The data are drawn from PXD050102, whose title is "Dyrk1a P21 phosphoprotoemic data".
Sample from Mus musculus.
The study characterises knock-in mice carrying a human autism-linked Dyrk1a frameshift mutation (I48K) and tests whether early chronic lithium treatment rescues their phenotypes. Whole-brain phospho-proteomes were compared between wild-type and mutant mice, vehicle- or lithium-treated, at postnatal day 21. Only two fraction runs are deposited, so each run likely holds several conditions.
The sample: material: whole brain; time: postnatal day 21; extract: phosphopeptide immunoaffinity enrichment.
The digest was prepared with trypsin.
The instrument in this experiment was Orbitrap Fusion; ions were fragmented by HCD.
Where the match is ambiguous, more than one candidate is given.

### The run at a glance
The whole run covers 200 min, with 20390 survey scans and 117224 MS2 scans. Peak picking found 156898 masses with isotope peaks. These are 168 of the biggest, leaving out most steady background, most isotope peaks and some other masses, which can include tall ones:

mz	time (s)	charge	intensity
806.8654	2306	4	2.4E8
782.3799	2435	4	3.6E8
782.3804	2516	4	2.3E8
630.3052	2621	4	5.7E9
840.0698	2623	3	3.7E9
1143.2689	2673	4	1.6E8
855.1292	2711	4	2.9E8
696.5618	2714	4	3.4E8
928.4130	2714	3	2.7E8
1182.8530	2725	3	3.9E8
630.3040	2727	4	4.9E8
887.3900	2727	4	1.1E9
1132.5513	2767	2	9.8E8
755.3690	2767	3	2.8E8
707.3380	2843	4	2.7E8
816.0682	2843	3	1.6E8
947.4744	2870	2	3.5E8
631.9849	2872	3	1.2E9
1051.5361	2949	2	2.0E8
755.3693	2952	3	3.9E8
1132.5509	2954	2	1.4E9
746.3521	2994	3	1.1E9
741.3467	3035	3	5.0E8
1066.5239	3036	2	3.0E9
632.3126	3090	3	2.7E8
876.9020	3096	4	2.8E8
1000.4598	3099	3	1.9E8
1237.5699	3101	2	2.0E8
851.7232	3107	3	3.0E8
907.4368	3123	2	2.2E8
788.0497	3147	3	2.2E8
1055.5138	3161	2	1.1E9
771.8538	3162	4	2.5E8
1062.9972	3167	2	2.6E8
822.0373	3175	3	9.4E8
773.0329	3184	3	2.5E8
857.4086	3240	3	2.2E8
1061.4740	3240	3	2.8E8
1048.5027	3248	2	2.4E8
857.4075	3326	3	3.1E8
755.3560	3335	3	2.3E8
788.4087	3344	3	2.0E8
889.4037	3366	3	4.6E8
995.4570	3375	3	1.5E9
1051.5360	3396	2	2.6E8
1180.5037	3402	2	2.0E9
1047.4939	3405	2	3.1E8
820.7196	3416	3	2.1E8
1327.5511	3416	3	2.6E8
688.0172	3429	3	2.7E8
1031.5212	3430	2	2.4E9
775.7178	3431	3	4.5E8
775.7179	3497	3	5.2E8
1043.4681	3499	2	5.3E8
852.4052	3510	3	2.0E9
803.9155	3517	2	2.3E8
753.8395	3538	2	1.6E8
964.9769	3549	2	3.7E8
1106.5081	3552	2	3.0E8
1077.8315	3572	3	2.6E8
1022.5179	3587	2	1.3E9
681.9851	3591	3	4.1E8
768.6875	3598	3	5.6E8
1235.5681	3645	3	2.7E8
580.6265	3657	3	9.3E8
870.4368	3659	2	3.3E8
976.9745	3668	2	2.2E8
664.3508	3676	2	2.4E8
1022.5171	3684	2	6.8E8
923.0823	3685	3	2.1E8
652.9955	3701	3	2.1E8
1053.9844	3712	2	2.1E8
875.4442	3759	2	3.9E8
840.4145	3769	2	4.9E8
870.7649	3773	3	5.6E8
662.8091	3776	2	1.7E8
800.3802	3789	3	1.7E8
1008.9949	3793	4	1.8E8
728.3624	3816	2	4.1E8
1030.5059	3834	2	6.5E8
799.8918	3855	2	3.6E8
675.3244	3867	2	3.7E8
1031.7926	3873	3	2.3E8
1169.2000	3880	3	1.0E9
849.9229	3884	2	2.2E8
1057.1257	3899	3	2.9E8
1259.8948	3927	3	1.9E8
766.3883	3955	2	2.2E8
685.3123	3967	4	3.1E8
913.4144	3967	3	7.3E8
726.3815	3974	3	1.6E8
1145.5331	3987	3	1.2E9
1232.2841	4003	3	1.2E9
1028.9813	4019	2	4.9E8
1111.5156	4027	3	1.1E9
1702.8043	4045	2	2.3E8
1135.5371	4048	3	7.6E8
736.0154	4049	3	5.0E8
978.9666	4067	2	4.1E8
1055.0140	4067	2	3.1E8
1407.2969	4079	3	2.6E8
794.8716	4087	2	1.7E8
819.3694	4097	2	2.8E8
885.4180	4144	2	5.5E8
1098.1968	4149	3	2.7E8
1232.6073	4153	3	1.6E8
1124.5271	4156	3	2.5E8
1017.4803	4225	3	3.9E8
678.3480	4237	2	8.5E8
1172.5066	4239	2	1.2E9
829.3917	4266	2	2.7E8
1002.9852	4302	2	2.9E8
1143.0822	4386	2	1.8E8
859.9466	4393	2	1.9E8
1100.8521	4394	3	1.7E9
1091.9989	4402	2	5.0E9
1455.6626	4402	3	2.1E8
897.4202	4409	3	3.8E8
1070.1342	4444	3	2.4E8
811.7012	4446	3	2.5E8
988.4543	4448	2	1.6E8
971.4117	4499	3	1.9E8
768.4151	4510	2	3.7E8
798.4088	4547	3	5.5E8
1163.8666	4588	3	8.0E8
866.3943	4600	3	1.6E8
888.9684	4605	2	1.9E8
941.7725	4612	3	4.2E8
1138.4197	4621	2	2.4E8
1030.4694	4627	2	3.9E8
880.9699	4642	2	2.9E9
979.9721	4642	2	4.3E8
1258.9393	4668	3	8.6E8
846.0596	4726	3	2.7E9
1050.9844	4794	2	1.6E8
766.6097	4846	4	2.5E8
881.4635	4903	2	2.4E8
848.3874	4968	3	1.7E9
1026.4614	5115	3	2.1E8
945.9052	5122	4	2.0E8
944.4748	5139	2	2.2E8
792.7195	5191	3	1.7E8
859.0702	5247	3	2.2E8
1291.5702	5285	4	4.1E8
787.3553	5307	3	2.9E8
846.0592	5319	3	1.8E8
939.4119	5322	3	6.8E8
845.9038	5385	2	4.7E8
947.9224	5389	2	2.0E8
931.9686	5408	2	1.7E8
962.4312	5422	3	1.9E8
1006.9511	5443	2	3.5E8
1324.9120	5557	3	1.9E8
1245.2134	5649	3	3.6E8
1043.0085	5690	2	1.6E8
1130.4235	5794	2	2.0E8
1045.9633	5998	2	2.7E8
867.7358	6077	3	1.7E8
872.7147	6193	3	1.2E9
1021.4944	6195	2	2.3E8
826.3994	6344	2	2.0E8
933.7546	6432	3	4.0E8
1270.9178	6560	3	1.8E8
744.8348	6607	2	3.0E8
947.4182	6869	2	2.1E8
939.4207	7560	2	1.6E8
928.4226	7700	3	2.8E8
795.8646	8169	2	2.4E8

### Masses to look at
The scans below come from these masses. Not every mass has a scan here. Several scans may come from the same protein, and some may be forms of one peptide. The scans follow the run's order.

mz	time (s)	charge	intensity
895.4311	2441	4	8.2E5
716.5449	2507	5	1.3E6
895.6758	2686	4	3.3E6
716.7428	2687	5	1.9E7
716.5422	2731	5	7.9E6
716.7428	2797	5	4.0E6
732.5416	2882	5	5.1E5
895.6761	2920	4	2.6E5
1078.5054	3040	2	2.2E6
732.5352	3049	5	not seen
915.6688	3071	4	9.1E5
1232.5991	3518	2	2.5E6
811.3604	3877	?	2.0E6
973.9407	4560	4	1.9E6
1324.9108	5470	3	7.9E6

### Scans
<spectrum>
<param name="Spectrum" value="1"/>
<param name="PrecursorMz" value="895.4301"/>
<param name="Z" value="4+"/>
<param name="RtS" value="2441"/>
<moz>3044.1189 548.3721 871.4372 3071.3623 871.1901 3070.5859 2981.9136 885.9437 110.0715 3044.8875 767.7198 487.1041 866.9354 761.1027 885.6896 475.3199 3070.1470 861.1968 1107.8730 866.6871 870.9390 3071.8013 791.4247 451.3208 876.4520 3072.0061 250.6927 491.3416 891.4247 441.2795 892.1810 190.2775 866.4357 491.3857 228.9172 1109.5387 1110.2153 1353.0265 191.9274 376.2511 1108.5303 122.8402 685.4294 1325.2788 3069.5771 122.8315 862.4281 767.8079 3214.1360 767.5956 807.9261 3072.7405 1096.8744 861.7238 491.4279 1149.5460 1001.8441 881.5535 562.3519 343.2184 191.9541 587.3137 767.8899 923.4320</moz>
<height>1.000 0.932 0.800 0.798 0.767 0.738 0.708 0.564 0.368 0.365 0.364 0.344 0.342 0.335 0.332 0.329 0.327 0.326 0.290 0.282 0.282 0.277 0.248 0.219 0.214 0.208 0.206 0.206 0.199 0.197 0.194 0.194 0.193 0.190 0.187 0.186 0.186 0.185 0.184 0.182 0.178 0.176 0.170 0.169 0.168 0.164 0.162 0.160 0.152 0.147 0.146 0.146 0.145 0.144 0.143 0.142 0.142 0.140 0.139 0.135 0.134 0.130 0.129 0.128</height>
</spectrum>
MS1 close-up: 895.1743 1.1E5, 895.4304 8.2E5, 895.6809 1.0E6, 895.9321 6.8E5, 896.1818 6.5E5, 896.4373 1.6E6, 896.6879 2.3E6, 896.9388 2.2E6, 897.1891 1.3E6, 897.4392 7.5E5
Rank 1: [TMTpro]-AVSNDNEDTNGDGVHEITSRDS[Phospho]PVHPK[TMTpro] (0.60); [TMTpro]-AVSNDNEDTNGDGVHEITS[Phospho]RDSPVHPK[TMTpro] (0.15); [TMTpro]-AVSNDNEDTNGDGVHEIT[Phospho]SRDSPVHPK[TMTpro] (0.10); [TMTpro]-AVSNDNEDT[Phospho]NGDGVHEITSRDSPVHPK[TMTpro] (0.05)
Source protein: Jouberin (Ahi1, Q8K3E5)
Fragment assignments (best match): 548.3721 = y2; 871.4372 = prec-H3PO4++++ M+2; 871.1901 = prec-H3PO4++++ M+1; 110.0715 = H immonium; 866.9354 = y12-NH3++; 475.3199 = b2; 870.9390 = prec-H3PO4++++; 791.4247 = b5; 451.3208 = y1; 441.2795 = y5++; 866.4357 = y12-H2O++; 376.2511 = b1; 685.4294 = y3; 881.5535 = y5; 562.3519 = b3; 343.2184 = y3++

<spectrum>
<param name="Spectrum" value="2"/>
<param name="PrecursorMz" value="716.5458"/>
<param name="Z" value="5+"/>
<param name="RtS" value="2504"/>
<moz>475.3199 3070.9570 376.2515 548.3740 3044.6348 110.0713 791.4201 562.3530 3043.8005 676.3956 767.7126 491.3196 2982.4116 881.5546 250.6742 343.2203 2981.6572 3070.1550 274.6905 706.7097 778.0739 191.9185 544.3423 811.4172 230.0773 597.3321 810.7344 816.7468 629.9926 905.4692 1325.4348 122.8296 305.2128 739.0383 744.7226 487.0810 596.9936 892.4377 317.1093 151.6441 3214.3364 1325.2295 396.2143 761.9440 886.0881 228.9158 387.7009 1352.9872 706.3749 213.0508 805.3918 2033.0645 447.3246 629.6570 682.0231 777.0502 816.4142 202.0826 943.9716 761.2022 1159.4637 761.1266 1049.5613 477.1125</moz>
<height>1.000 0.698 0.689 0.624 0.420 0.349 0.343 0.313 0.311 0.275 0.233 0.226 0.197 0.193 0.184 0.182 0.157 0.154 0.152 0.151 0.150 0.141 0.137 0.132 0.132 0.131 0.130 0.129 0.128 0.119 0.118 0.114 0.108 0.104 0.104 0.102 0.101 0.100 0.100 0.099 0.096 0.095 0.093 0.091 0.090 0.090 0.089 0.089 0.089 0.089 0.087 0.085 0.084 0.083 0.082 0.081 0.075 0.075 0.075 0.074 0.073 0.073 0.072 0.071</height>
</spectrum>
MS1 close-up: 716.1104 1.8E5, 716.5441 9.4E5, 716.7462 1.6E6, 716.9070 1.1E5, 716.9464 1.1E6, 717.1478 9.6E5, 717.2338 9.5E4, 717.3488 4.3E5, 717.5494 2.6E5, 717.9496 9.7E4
Rank 1: [TMTpro]-AVSNDNEDTNGDGVHEITSRDS[Phospho]PVHPK[TMTpro] (0.65); [TMTpro]-AVSNDNEDTNGDGVHEITS[Phospho]RDSPVHPK[TMTpro] (0.20); [TMTpro]-AVSNDNEDTNGDGVHEIT[Phospho]SRDSPVHPK[TMTpro] (0.10)
Source protein: Jouberin (Ahi1, Q8K3E5)
Fragment assignments (best match): 475.3199 = b2; 376.2515 = b1; 548.3740 = y2; 110.0713 = H immonium; 791.4201 = b5; 562.3530 = b3; 676.3956 = b4; 881.5546 = y5; 343.2203 = y3++; 274.6905 = y2++; 544.3423 = b3-H2O; 230.0773 = int(ND); 810.7344 = y19+++; 629.9926 = y13+++ M+1; 905.4692 = b6; 305.2128 = intact tag; 739.0383 = y17+++; 317.1093 = int(SND); 761.9440 = y11-H3PO4++; 447.3246 = a2; 629.6570 = y13+++; 777.0502 = y18+++; 202.0826 = int(SN); 943.9716 = y13++

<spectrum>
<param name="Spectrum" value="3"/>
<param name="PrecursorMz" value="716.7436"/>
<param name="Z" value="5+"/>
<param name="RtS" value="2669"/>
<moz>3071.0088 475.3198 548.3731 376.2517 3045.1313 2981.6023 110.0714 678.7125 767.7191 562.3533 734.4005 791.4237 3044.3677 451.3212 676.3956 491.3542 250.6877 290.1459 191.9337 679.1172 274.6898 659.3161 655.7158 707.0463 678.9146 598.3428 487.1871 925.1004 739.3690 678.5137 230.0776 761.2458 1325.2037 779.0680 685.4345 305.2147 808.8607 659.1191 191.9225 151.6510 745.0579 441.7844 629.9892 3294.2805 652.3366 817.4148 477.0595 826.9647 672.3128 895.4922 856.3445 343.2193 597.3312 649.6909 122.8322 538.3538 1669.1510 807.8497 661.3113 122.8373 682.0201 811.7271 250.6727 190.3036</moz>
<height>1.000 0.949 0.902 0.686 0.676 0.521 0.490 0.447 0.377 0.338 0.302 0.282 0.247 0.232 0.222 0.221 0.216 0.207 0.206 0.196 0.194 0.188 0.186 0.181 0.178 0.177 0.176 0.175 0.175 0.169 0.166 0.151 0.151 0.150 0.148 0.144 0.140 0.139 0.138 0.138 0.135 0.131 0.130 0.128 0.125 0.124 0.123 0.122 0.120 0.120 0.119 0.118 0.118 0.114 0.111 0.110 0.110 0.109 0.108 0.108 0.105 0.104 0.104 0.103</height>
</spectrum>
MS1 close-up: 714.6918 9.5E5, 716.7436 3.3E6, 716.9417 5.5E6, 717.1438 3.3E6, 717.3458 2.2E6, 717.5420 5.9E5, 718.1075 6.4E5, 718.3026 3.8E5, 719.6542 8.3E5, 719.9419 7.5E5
Rank 1: [TMTpro]-AVSNDNEDT[Phospho]N[Deamidated]GDGVHEITSRDSPVHPK[TMTpro] (0.50); [TMTpro]-AVSNDNEDT[Phospho]NGDGVHEITSRDSPVHPK[TMTpro] isolated at M+1 (0.15); [TMTpro]-AVSNDNEDTNGDGVHEITSRDS[Phospho]PVHPK[TMTpro] isolated at M+1 (0.10); [TMTpro]-AVSNDNEDTNGDGVHEITS[Phospho]RDSPVHPK[TMTpro] isolated at M+1 (0.05); anything else (0.20)
Source protein: Jouberin (Ahi1, Q8K3E5), if the peptide is right
Fragment assignments (best match): 475.3198 = b2; 548.3731 = y2; 376.2517 = b1; 110.0714 = H immonium; 562.3533 = b3; 791.4237 = b5; 451.3212 = y1; 676.3956 = b4; 274.6898 = y2++; 230.0776 = int(GDG); 685.4345 = y3; 305.2147 = intact tag; 343.2193 = y3++

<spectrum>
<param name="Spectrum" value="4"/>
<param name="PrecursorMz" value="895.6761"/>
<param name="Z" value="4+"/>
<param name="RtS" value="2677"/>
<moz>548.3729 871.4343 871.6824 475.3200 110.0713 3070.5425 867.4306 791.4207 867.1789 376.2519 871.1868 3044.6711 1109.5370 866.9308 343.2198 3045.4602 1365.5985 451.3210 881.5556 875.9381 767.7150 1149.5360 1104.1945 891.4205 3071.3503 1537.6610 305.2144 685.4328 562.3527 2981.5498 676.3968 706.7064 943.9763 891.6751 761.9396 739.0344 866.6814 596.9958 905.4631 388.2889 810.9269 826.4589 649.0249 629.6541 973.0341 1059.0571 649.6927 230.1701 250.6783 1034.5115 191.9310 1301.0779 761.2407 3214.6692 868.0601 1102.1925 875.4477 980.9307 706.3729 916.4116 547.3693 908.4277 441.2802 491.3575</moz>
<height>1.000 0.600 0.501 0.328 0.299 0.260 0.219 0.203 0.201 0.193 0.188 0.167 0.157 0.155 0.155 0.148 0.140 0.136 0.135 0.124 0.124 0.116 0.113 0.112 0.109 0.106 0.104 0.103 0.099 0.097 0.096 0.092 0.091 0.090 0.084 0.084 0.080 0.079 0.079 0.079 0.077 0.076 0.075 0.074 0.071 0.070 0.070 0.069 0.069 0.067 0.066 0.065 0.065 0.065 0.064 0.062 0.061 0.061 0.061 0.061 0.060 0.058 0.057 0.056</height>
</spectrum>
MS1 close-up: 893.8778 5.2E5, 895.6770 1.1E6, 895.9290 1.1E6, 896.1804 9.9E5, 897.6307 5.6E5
Rank 1: [TMTpro]-AVSNDNEDTN[Deamidated]GDGVHEITSRDS[Phospho]PVHPK[TMTpro] (0.90)
Source protein: Jouberin (Ahi1, Q8K3E5)
Fragment assignments: 548.3729 = y2; 871.4343 = prec-H3PO4++++ M+1; 871.6824 = prec-H3PO4++++ M+2; 475.3200 = b2; 110.0713 = H immonium; 867.4306 = y12-NH3++ M+1; 791.4207 = b5; 376.2519 = b1; 871.1868 = prec-H3PO4++++; 866.9308 = y12-NH3++; 343.2198 = y3++; 1365.5985 = b10; 451.3210 = y1; 881.5556 = y5; 1149.5360 = b8; 891.4205 = prec-NH3++++; 1537.6610 = b12; 305.2144 = intact tag; 685.4328 = y3; 562.3527 = b3; 676.3968 = b4; 943.9763 = y13++; 891.6751 = prec-NH3++++ M+1; 761.9396 = y11-H3PO4++; 739.0344 = y17+++; 905.4631 = b6; 810.9269 = y11++; 826.4589 = y12-H3PO4++; 629.6541 = y13+++; 973.0341 = y15-H3PO4++; 1059.0571 = y17-H3PO4++; 1034.5115 = b7; 1301.0779 = b22-H3PO4++; 875.4477 = y12++; 441.2802 = y5++

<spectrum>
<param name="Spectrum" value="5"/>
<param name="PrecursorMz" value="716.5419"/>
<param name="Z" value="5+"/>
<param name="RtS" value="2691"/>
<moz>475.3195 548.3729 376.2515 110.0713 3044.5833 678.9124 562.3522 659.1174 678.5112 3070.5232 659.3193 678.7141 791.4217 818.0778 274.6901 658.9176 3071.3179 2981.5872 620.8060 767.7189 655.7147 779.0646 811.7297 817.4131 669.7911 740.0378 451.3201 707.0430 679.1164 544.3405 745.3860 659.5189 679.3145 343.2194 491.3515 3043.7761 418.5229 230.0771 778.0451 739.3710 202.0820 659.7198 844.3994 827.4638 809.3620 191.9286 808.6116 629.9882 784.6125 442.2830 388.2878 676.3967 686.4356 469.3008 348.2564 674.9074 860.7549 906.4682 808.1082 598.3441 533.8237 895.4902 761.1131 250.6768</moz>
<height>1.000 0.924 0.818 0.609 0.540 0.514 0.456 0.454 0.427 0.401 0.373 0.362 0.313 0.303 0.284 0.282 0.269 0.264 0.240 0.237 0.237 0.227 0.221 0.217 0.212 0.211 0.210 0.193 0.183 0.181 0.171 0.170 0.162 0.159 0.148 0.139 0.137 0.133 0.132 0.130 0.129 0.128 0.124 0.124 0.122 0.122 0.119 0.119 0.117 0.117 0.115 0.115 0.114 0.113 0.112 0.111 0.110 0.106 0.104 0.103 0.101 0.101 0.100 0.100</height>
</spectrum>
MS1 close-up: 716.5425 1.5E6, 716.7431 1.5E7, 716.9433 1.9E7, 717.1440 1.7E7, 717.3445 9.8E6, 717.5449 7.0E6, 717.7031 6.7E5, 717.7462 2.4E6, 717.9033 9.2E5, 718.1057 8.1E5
Rank 1: [TMTpro]-AVSNDNEDT[Phospho]NGDGVHEITSRDSPVHPK[TMTpro] (0.30); [TMTpro]-AVSNDNEDTNGDGVHEITSRDS[Phospho]PVHPK[TMTpro] (0.30); [TMTpro]-AVSNDNEDTNGDGVHEITS[Phospho]RDSPVHPK[TMTpro] (0.20); [TMTpro]-AVSNDNEDTNGDGVHEIT[Phospho]SRDSPVHPK[TMTpro] (0.10)
Source protein: Jouberin (Ahi1, Q8K3E5)
Fragment assignments (best match): 475.3195 = b2; 548.3729 = y2; 376.2515 = b1; 110.0713 = H immonium; 562.3522 = b3; 791.4217 = b5; 274.6901 = y2++; 451.3201 = y1; 544.3405 = b3-H2O; 343.2194 = y3++; 230.0771 = int(GDG); 676.3967 = b4; 348.2564 = a1

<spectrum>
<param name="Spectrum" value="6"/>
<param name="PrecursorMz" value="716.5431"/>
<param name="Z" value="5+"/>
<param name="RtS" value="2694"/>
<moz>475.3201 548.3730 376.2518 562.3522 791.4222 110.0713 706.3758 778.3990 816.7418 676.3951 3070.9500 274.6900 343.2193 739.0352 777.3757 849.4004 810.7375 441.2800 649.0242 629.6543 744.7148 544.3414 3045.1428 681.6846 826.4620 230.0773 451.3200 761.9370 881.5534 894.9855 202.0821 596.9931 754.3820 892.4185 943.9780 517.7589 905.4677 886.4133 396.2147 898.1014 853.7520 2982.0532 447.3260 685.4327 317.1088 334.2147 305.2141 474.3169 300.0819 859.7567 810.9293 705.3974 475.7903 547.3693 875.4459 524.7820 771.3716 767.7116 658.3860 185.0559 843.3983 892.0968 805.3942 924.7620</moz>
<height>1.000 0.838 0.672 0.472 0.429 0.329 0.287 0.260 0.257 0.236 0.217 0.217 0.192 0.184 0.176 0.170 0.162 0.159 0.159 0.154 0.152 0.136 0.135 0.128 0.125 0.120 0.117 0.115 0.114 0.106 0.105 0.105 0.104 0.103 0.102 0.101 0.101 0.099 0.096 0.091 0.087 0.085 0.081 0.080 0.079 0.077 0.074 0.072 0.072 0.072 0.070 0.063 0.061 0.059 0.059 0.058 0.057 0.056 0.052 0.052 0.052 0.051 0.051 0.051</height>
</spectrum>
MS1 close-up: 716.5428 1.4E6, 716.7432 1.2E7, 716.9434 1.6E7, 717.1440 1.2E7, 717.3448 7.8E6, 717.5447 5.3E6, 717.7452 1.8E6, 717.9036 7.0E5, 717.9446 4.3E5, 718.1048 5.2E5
Compared with scan 4, the neutral mass is about 1.00 Da lighter. Recurring here: that scan's y3++, y5, y5++, y11++, y12++, y13++, y13+++ and y17+++.
Rank 1: [TMTpro]-AVSNDNEDTNGDGVHEITSRDS[Phospho]PVHPK[TMTpro] (0.98)
Source protein: Jouberin (Ahi1, Q8K3E5)
Fragment assignments: 475.3201 = b2; 548.3730 = y2; 376.2518 = b1; 562.3522 = b3; 791.4222 = b5; 110.0713 = H immonium; 676.3951 = b4; 274.6900 = y2++; 343.2193 = y3++; 739.0352 = y17+++; 810.7375 = y19+++; 441.2800 = y5++; 629.6543 = y13+++; 544.3414 = b3-H2O; 681.6846 = y15+++; 826.4620 = y12-H3PO4++; 230.0773 = int(ND); 451.3200 = y1; 761.9370 = y11-H3PO4++; 881.5534 = y5; 894.9855 = y13-H3PO4++; 202.0821 = int(SN); 754.3820 = y10++; 943.9780 = y13++; 905.4677 = b6; 447.3260 = a2; 685.4327 = y3; 317.1088 = int(SND); 305.2141 = intact tag; 810.9293 = y11++; 705.3974 = y10-H3PO4++; 475.7903 = y6-H3PO4++; 875.4459 = y12++; 524.7820 = y6++; 658.3860 = b4-H2O

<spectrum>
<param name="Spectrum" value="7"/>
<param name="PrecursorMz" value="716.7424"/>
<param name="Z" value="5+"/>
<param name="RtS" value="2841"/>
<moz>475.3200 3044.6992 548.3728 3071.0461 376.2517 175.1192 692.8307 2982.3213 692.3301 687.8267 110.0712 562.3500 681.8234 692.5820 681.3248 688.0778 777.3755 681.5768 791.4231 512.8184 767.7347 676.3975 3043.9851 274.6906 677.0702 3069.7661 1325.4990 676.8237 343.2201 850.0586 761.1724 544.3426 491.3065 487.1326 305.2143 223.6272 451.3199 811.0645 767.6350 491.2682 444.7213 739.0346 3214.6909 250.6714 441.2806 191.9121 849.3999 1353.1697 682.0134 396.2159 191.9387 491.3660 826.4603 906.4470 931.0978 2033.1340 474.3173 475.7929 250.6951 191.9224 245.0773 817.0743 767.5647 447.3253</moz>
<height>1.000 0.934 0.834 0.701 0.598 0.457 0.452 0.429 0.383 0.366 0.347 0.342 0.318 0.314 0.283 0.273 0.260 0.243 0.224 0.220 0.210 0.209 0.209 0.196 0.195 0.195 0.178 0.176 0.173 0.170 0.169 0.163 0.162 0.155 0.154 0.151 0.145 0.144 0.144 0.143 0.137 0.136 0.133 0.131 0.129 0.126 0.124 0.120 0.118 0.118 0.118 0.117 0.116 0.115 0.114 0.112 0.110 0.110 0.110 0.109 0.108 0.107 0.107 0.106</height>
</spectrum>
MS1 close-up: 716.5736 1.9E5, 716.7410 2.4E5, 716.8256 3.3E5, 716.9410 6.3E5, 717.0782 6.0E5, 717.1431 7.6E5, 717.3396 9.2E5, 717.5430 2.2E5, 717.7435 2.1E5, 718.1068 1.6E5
Rank 1: [TMTpro]-AVSNDNEDTNGDGVHEITSRDS[Phospho]PVHPK[TMTpro] isolated at M+1 (0.65); [TMTpro]-AVSNDN[Deamidated]EDT[Phospho]NGDGVHEITSRDSPVHPK[TMTpro] (0.10); anything else (0.25)
Source protein: Jouberin (Ahi1, Q8K3E5), if the peptide is right
Fragment assignments (best match): 475.3200 = b2; 548.3728 = y2; 376.2517 = b1; 110.0712 = H immonium; 562.3500 = b3; 791.4231 = b5; 676.3975 = b4; 274.6906 = y2++; 343.2201 = y3++; 544.3426 = b3-H2O; 305.2143 = intact tag; 451.3199 = y1; 739.0346 = y17+++; 441.2806 = y5++; 826.4603 = y12-H3PO4++; 475.7929 = y6-H3PO4++; 447.3253 = a2

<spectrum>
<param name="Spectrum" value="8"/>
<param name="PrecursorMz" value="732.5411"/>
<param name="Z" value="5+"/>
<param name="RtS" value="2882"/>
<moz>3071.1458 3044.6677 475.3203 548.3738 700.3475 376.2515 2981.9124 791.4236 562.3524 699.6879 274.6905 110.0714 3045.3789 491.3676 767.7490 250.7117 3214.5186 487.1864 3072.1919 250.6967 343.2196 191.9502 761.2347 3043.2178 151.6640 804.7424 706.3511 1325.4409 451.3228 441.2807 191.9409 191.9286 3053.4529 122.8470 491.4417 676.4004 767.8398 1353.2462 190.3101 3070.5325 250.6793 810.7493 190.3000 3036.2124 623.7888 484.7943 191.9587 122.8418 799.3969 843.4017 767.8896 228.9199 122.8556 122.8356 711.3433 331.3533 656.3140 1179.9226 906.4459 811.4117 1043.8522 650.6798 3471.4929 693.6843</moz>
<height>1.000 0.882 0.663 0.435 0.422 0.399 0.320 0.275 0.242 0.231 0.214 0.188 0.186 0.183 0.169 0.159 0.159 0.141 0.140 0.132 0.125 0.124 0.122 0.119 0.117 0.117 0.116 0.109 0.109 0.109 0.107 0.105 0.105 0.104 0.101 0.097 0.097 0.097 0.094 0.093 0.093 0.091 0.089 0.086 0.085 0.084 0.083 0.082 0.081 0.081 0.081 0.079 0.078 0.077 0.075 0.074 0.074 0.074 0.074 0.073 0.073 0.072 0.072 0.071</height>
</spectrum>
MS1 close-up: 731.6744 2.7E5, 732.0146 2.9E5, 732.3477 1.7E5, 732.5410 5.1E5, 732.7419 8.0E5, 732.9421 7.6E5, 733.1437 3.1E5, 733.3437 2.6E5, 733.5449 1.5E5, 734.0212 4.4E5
Rank 1: [TMTpro]-AVSNDNEDTNGDGVHEIT[Phospho]S[Phospho]RDSPVHPK[TMTpro] (0.20); [TMTpro]-AVSNDNEDTNGDGVHEITS[Phospho]RDS[Phospho]PVHPK[TMTpro] (0.20); [TMTpro]-AVSNDNEDT[Phospho]NGDGVHEITS[Phospho]RDSPVHPK[TMTpro] (0.20); [TMTpro]-AVSNDNEDTNGDGVHEIT[Phospho]SRDS[Phospho]PVHPK[TMTpro] (0.10); anything else (0.30)
Source protein: Jouberin (Ahi1, Q8K3E5), if the peptide is right
Fragment assignments (best match): 475.3203 = b2; 548.3738 = y2; 376.2515 = b1; 791.4236 = b5; 562.3524 = b3; 274.6905 = y2++; 110.0714 = H immonium; 343.2196 = y3++; 451.3228 = y1; 441.2807 = y5++; 676.4004 = b4; 484.7943 = y6++; 656.3140 = y13+++

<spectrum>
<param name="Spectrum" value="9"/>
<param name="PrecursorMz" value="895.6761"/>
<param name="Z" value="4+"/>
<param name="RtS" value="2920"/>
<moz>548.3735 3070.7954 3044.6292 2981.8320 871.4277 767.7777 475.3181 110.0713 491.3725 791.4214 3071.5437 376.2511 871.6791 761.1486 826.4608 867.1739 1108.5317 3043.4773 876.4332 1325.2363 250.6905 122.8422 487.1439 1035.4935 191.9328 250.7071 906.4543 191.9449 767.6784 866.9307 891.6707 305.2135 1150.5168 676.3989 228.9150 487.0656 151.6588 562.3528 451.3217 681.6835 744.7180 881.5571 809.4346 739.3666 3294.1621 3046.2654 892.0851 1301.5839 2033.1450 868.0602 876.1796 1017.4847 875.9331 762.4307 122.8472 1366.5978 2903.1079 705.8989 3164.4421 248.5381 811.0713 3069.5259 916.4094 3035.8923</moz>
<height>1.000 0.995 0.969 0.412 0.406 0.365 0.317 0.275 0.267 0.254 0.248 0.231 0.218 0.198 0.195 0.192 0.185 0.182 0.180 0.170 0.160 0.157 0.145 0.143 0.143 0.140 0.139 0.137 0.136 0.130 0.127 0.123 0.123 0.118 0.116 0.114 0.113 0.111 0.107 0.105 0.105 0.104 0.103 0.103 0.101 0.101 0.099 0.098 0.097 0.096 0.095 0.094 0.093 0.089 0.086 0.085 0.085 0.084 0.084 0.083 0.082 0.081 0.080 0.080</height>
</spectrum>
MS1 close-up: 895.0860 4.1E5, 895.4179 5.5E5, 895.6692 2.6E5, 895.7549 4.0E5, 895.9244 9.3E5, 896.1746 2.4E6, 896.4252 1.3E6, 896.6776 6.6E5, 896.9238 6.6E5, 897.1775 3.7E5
Same precursor as scan 4, but 4 min later. A modification may sit on another residue here, which would move the fragments between the two sites. The peaks in common include that scan's b1, b2, b3, b4, b5, y1, y2 and y5.
Rank 1: [TMTpro]-AVSNDN[Deamidated]EDT[Phospho]NGDGVHEITSRDSPVHPK[TMTpro] (0.90)
Source protein: Jouberin (Ahi1, Q8K3E5)
Fragment assignments: 548.3735 = y2; 475.3181 = b2; 110.0713 = H immonium; 791.4214 = b5; 376.2511 = b1; 826.4608 = y12-H2O++; 1035.4935 = b7; 906.4543 = b6; 305.2135 = intact tag; 1150.5168 = b8; 676.3989 = b4; 562.3528 = b3; 451.3217 = y1; 881.5571 = y5; 892.0851 = y21+++; 1017.4847 = b7-H2O; 762.4307 = y11-NH3++; 705.8989 = y10-NH3++

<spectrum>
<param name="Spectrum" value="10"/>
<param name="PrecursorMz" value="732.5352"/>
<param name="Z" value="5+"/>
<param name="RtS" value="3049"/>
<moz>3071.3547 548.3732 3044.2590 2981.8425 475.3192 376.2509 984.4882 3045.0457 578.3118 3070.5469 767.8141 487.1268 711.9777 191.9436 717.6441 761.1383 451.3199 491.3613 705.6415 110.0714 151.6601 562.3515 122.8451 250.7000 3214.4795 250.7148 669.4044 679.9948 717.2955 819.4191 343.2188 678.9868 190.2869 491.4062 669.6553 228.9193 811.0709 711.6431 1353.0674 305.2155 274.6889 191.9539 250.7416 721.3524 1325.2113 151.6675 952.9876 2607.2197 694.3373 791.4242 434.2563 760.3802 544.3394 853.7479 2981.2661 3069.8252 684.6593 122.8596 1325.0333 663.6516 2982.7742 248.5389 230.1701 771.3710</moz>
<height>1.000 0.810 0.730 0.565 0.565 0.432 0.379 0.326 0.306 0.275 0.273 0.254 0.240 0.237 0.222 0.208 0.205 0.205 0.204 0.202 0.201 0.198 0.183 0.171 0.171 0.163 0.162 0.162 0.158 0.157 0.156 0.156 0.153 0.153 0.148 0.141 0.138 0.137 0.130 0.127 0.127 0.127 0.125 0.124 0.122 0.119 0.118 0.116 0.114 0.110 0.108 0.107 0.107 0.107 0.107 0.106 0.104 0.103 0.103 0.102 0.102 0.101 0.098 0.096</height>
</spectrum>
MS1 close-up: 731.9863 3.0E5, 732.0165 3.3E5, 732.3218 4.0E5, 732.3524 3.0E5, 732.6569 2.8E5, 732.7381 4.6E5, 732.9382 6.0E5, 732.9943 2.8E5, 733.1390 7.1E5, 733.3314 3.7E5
Rank 1: [TMTpro]-AVSNDNEDTNGDGVHEITS[Phospho]RDS[Phospho]PVHPK[TMTpro] (0.30); [TMTpro]-AVSNDNEDTNGDGVHEIT[Phospho]SRDS[Phospho]PVHPK[TMTpro] (0.15); [TMTpro]-AVSNDNEDT[Phospho]NGDGVHEITSRDS[Phospho]PVHPK[TMTpro] (0.15); [TMTpro]-AVSNDNEDTNGDGVHEIT[Phospho]S[Phospho]RDSPVHPK[TMTpro] (0.10); anything else (0.30)
Source protein: Jouberin (Ahi1, Q8K3E5), if the peptide is right
Fragment assignments (best match): 548.3732 = y2; 475.3192 = b2; 376.2509 = b1; 451.3199 = y1; 110.0714 = H immonium; 562.3515 = b3; 343.2188 = y3++; 305.2155 = intact tag; 274.6889 = y2++; 791.4242 = b5; 544.3394 = b3-H2O

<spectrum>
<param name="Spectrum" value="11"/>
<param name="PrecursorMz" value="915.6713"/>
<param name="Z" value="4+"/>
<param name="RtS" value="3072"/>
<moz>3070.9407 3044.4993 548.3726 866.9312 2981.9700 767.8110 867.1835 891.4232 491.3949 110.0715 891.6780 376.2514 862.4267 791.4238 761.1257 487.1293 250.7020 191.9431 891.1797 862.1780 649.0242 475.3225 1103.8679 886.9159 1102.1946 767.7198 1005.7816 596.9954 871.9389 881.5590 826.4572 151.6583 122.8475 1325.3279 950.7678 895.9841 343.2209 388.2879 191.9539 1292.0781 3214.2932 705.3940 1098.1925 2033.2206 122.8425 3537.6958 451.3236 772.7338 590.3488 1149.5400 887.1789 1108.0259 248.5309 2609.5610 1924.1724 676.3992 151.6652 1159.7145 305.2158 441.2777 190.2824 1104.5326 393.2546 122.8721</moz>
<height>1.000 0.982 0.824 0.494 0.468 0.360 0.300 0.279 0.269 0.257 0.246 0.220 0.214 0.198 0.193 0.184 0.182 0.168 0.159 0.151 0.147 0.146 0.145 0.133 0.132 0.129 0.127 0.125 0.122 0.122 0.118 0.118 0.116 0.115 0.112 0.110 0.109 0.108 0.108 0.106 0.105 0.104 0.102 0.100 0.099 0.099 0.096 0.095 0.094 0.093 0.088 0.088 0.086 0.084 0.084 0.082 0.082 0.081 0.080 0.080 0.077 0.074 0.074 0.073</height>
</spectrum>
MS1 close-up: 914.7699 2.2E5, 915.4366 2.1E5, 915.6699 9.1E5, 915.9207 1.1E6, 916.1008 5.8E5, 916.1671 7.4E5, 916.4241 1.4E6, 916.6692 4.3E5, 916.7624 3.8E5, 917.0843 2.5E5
Rank 1: [TMTpro]-AVSNDNEDT[Phospho]N[Deamidated]GDGVHEITSRDS[Phospho]PVHPK[TMTpro] (0.40); [TMTpro]-AVSNDNEDT[Phospho]NGDGVHEITSRDS[Phospho]PVHPK[TMTpro] isolated at M+1 (0.35); [TMTpro]-AVSNDNEDT[Phospho]NGDGVHEITS[Phospho]RDSPVHPK[TMTpro] isolated at M+1 (0.10); anything else (0.15)
Source protein: Jouberin (Ahi1, Q8K3E5)
Fragment assignments (best match): 548.3726 = y2; 866.9312 = y12-NH3++; 891.4232 = prec-H3PO4++++ M+1; 110.0715 = H immonium; 891.6780 = prec-H3PO4++++ M+2; 376.2514 = b1; 791.4238 = b5; 891.1797 = prec-H3PO4++++; 475.3225 = b2; 881.5590 = y5; 826.4572 = y12-H3PO4++; 343.2209 = y3++; 705.3940 = y10-H3PO4++; 451.3236 = y1; 1149.5400 = b8; 676.3992 = b4; 305.2158 = intact tag; 441.2777 = y5++

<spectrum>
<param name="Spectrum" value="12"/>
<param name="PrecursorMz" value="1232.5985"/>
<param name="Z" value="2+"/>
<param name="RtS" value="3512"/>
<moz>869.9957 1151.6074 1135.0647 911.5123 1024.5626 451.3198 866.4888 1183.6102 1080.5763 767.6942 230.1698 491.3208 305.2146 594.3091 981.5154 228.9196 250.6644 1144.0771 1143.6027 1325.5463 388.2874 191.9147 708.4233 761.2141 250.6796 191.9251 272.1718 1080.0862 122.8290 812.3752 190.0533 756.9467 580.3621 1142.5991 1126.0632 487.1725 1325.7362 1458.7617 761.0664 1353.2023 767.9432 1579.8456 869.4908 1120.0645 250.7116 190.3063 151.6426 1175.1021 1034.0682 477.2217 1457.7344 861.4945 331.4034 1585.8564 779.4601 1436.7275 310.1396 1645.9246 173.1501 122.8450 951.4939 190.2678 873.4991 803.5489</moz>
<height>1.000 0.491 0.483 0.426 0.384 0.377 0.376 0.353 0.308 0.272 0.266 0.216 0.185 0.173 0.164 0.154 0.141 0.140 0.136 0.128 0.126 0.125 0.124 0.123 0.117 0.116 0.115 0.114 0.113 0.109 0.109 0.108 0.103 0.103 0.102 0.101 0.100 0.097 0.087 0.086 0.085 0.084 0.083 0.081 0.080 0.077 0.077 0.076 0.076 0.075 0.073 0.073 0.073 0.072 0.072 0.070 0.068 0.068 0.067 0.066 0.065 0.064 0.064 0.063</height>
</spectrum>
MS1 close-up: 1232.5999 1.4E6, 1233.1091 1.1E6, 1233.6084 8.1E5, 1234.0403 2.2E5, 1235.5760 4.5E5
Rank 1: [Acetyl]-M[Oxidation]EPET[Phospho]PEK[TMTpro]VDSAQEK[TMTpro] (0.99)
Source protein: Jouberin (Ahi1, Q8K3E5)
Fragment assignments: 869.9957 = y10++; 911.5123 = y11-H3PO4++; 1024.5626 = y13-H3PO4++; 451.3198 = y1; 866.4888 = y5; 1183.6102 = prec-H3PO4++; 1080.5763 = y7; 305.2146 = intact tag; 981.5154 = y6; 708.4233 = y3; 190.0533 = b1; 756.9467 = y8++; 580.3621 = y2; 779.4601 = y4; 951.4939 = y11-H2O++; 873.4991 = int(PEK[TMTpro]VD)

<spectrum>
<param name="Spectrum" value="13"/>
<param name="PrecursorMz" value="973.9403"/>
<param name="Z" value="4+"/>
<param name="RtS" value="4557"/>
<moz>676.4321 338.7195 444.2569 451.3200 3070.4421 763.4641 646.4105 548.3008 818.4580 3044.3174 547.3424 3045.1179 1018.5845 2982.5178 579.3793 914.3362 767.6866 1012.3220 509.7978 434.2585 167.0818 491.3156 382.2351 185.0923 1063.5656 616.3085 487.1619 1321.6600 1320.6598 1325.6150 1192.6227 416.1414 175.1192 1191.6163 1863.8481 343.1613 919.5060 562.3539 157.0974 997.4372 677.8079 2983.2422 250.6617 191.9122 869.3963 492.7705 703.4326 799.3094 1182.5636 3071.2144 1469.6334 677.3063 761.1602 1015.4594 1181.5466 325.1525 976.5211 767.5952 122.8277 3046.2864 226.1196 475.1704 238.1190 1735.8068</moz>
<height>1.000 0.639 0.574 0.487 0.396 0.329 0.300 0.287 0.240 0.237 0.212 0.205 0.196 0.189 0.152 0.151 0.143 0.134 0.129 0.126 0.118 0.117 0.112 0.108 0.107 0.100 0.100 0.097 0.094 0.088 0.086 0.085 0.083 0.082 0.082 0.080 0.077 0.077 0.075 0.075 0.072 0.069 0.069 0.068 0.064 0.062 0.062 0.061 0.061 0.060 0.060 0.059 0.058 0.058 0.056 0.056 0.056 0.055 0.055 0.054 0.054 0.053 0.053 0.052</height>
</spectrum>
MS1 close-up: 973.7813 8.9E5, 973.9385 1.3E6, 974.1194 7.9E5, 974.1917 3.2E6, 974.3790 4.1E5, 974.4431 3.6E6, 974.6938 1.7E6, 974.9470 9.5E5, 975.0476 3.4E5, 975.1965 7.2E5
Rank 1: [TMTpro]-ELVGDTGSQEGDNEQPSGS[Phospho]ETEEDPSASPQK[TMTpro] (0.40); [TMTpro]-ELVGDTGSQEGDNEQPS[Phospho]GSETEEDPSASPQK[TMTpro] (0.40); [TMTpro]-ELVGDTGSQEGDNEQPSGSET[Phospho]EEDPSASPQK[TMTpro] (0.20)
Source protein: Small integral membrane protein 13 (Smim13, E9Q942)
Fragment assignments (best match): 676.4321 = y3; 338.7195 = y3++; 451.3200 = y1; 763.4641 = y4; 646.4105 = b3; 818.4580 = b5; 547.3424 = b2; 1018.5845 = y7; 579.3793 = y2; 509.7978 = y7++; 434.2585 = b1; 167.0818 = int(PS-H2O); 382.2351 = y4++; 185.0923 = int(PS); 1063.5656 = b8; 1321.6600 = b10 M+1; 1320.6598 = b10; 1192.6227 = b9 M+1; 416.1414 = int(EGDN); 1191.6163 = b9; 1863.8481 = b15; 343.1613 = int(PSAS); 919.5060 = b6; 562.3539 = y2-NH3; 157.0974 = int(VG); 703.4326 = b4; 1015.4594 = y16++; 976.5211 = b7; 226.1196 = int(QP); 475.1704 = int(TEED); 1735.8068 = b14

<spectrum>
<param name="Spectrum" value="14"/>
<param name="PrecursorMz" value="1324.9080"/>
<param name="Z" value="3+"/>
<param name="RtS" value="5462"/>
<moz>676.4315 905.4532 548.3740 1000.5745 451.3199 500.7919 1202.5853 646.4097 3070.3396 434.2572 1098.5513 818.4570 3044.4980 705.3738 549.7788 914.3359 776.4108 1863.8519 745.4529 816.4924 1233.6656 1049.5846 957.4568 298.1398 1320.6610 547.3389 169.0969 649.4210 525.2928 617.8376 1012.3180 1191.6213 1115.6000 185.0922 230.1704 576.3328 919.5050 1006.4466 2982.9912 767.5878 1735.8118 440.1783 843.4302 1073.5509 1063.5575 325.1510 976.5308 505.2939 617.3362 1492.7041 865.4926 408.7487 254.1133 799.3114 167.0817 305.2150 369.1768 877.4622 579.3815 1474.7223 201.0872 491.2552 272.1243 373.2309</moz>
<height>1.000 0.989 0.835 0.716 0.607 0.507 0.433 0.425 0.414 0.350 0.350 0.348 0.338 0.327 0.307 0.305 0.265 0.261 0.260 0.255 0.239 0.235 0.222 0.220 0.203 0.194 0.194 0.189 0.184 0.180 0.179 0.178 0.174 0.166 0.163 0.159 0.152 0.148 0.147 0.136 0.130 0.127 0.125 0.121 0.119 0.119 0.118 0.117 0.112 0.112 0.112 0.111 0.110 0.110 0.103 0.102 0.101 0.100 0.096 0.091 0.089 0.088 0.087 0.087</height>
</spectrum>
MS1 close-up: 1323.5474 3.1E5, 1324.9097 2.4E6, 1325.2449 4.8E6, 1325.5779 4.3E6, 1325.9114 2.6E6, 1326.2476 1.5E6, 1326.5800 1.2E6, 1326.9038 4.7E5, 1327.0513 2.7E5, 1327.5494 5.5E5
Rank 1: [TMTpro]-ELVGDTGSQEGDNEQPS[Phospho]GSETEEDPSAS[Phospho]PQK[TMTpro] (0.45); [TMTpro]-ELVGDTGSQEGDNEQPSGS[Phospho]ETEEDPSAS[Phospho]PQK[TMTpro] (0.45); [TMTpro]-ELVGDTGSQEGDNEQPSGSET[Phospho]EEDPSAS[Phospho]PQK[TMTpro] (0.10)
Source protein: Small integral membrane protein 13 (Smim13, E9Q942)
Fragment assignments (best match): 676.4315 = y3; 1000.5745 = y7-H3PO4; 451.3199 = y1; 500.7919 = y7-H3PO4++; 646.4097 = b3; 434.2572 = b1; 1098.5513 = y7; 818.4570 = b5; 549.7788 = y7++; 1863.8519 = b15; 745.4529 = y4-H3PO4; 816.4924 = y5-H3PO4; 1320.6610 = b10; 547.3389 = b2; 1191.6213 = b9; 1115.6000 = y8-H3PO4; 185.0922 = int(PS); 919.5050 = b6; 1006.4466 = y16-H3PO4++; 843.4302 = y4; 1063.5575 = b8; 976.5308 = b7; 1492.7041 = b12; 408.7487 = y5-H3PO4++; 167.0817 = int(PS-H2O); 305.2150 = intact tag; 579.3815 = y2; 272.1243 = int(VGD); 373.2309 = y4-H3PO4++

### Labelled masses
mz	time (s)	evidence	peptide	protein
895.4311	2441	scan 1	[TMTpro]-AVSNDNEDTNGDGVHEITSRDS[Phospho]PVHPK[TMTpro] (site uncertain)	Ahi1
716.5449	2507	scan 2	[TMTpro]-AVSNDNEDTNGDGVHEITSRDS[Phospho]PVHPK[TMTpro] (site uncertain)	Ahi1
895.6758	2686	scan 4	[TMTpro]-AVSNDNEDTN[Deamidated]GDGVHEITSRDS[Phospho]PVHPK[TMTpro]	Ahi1
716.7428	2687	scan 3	[TMTpro]-AVSNDNEDT[Phospho]N[Deamidated]GDGVHEITSRDSPVHPK[TMTpro] (only a guess)	Ahi1, if the peptide is right
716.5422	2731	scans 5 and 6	[TMTpro]-AVSNDNEDTNGDGVHEITSRDS[Phospho]PVHPK[TMTpro]	Ahi1
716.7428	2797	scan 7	[TMTpro]-AVSNDNEDTNGDGVHEITSRDS[Phospho]PVHPK[TMTpro] isolated at M+1 (uncertain)	Ahi1, if the peptide is right
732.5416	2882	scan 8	[TMTpro]-AVSNDNEDTNGDGVHEIT[Phospho]S[Phospho]RDSPVHPK[TMTpro] (only a guess)	Ahi1, if the peptide is right
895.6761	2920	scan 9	[TMTpro]-AVSNDN[Deamidated]EDT[Phospho]NGDGVHEITSRDSPVHPK[TMTpro]	Ahi1
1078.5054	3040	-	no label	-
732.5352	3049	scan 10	[TMTpro]-AVSNDNEDTNGDGVHEITS[Phospho]RDS[Phospho]PVHPK[TMTpro] (only a guess)	Ahi1, if the peptide is right
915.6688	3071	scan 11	[TMTpro]-AVSNDNEDT[Phospho]N[Deamidated]GDGVHEITSRDS[Phospho]PVHPK[TMTpro] (modification uncertain)	Ahi1
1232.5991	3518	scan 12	[Acetyl]-M[Oxidation]EPET[Phospho]PEK[TMTpro]VDSAQEK[TMTpro]	Ahi1
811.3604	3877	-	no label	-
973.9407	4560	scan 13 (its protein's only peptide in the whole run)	[TMTpro]-ELVGDTGSQEGDNEQPSGS[Phospho]ETEEDPSASPQK[TMTpro] (site uncertain)	Smim13 (rests on one peptide)
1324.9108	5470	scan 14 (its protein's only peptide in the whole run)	[TMTpro]-ELVGDTGSQEGDNEQPS[Phospho]GSETEEDPSAS[Phospho]PQK[TMTpro] (site uncertain)	Smim13 (rests on one peptide)

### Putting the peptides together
- Scans 1, 2, 4, 5, 6, 9, 11 and 12: 2 peptides of Jouberin (Ahi1, Q8K3E5). These scans cover residues 1-15 and 160-186 of its 1047 residues. Scans 3, 7, 8 and 10 may belong here too.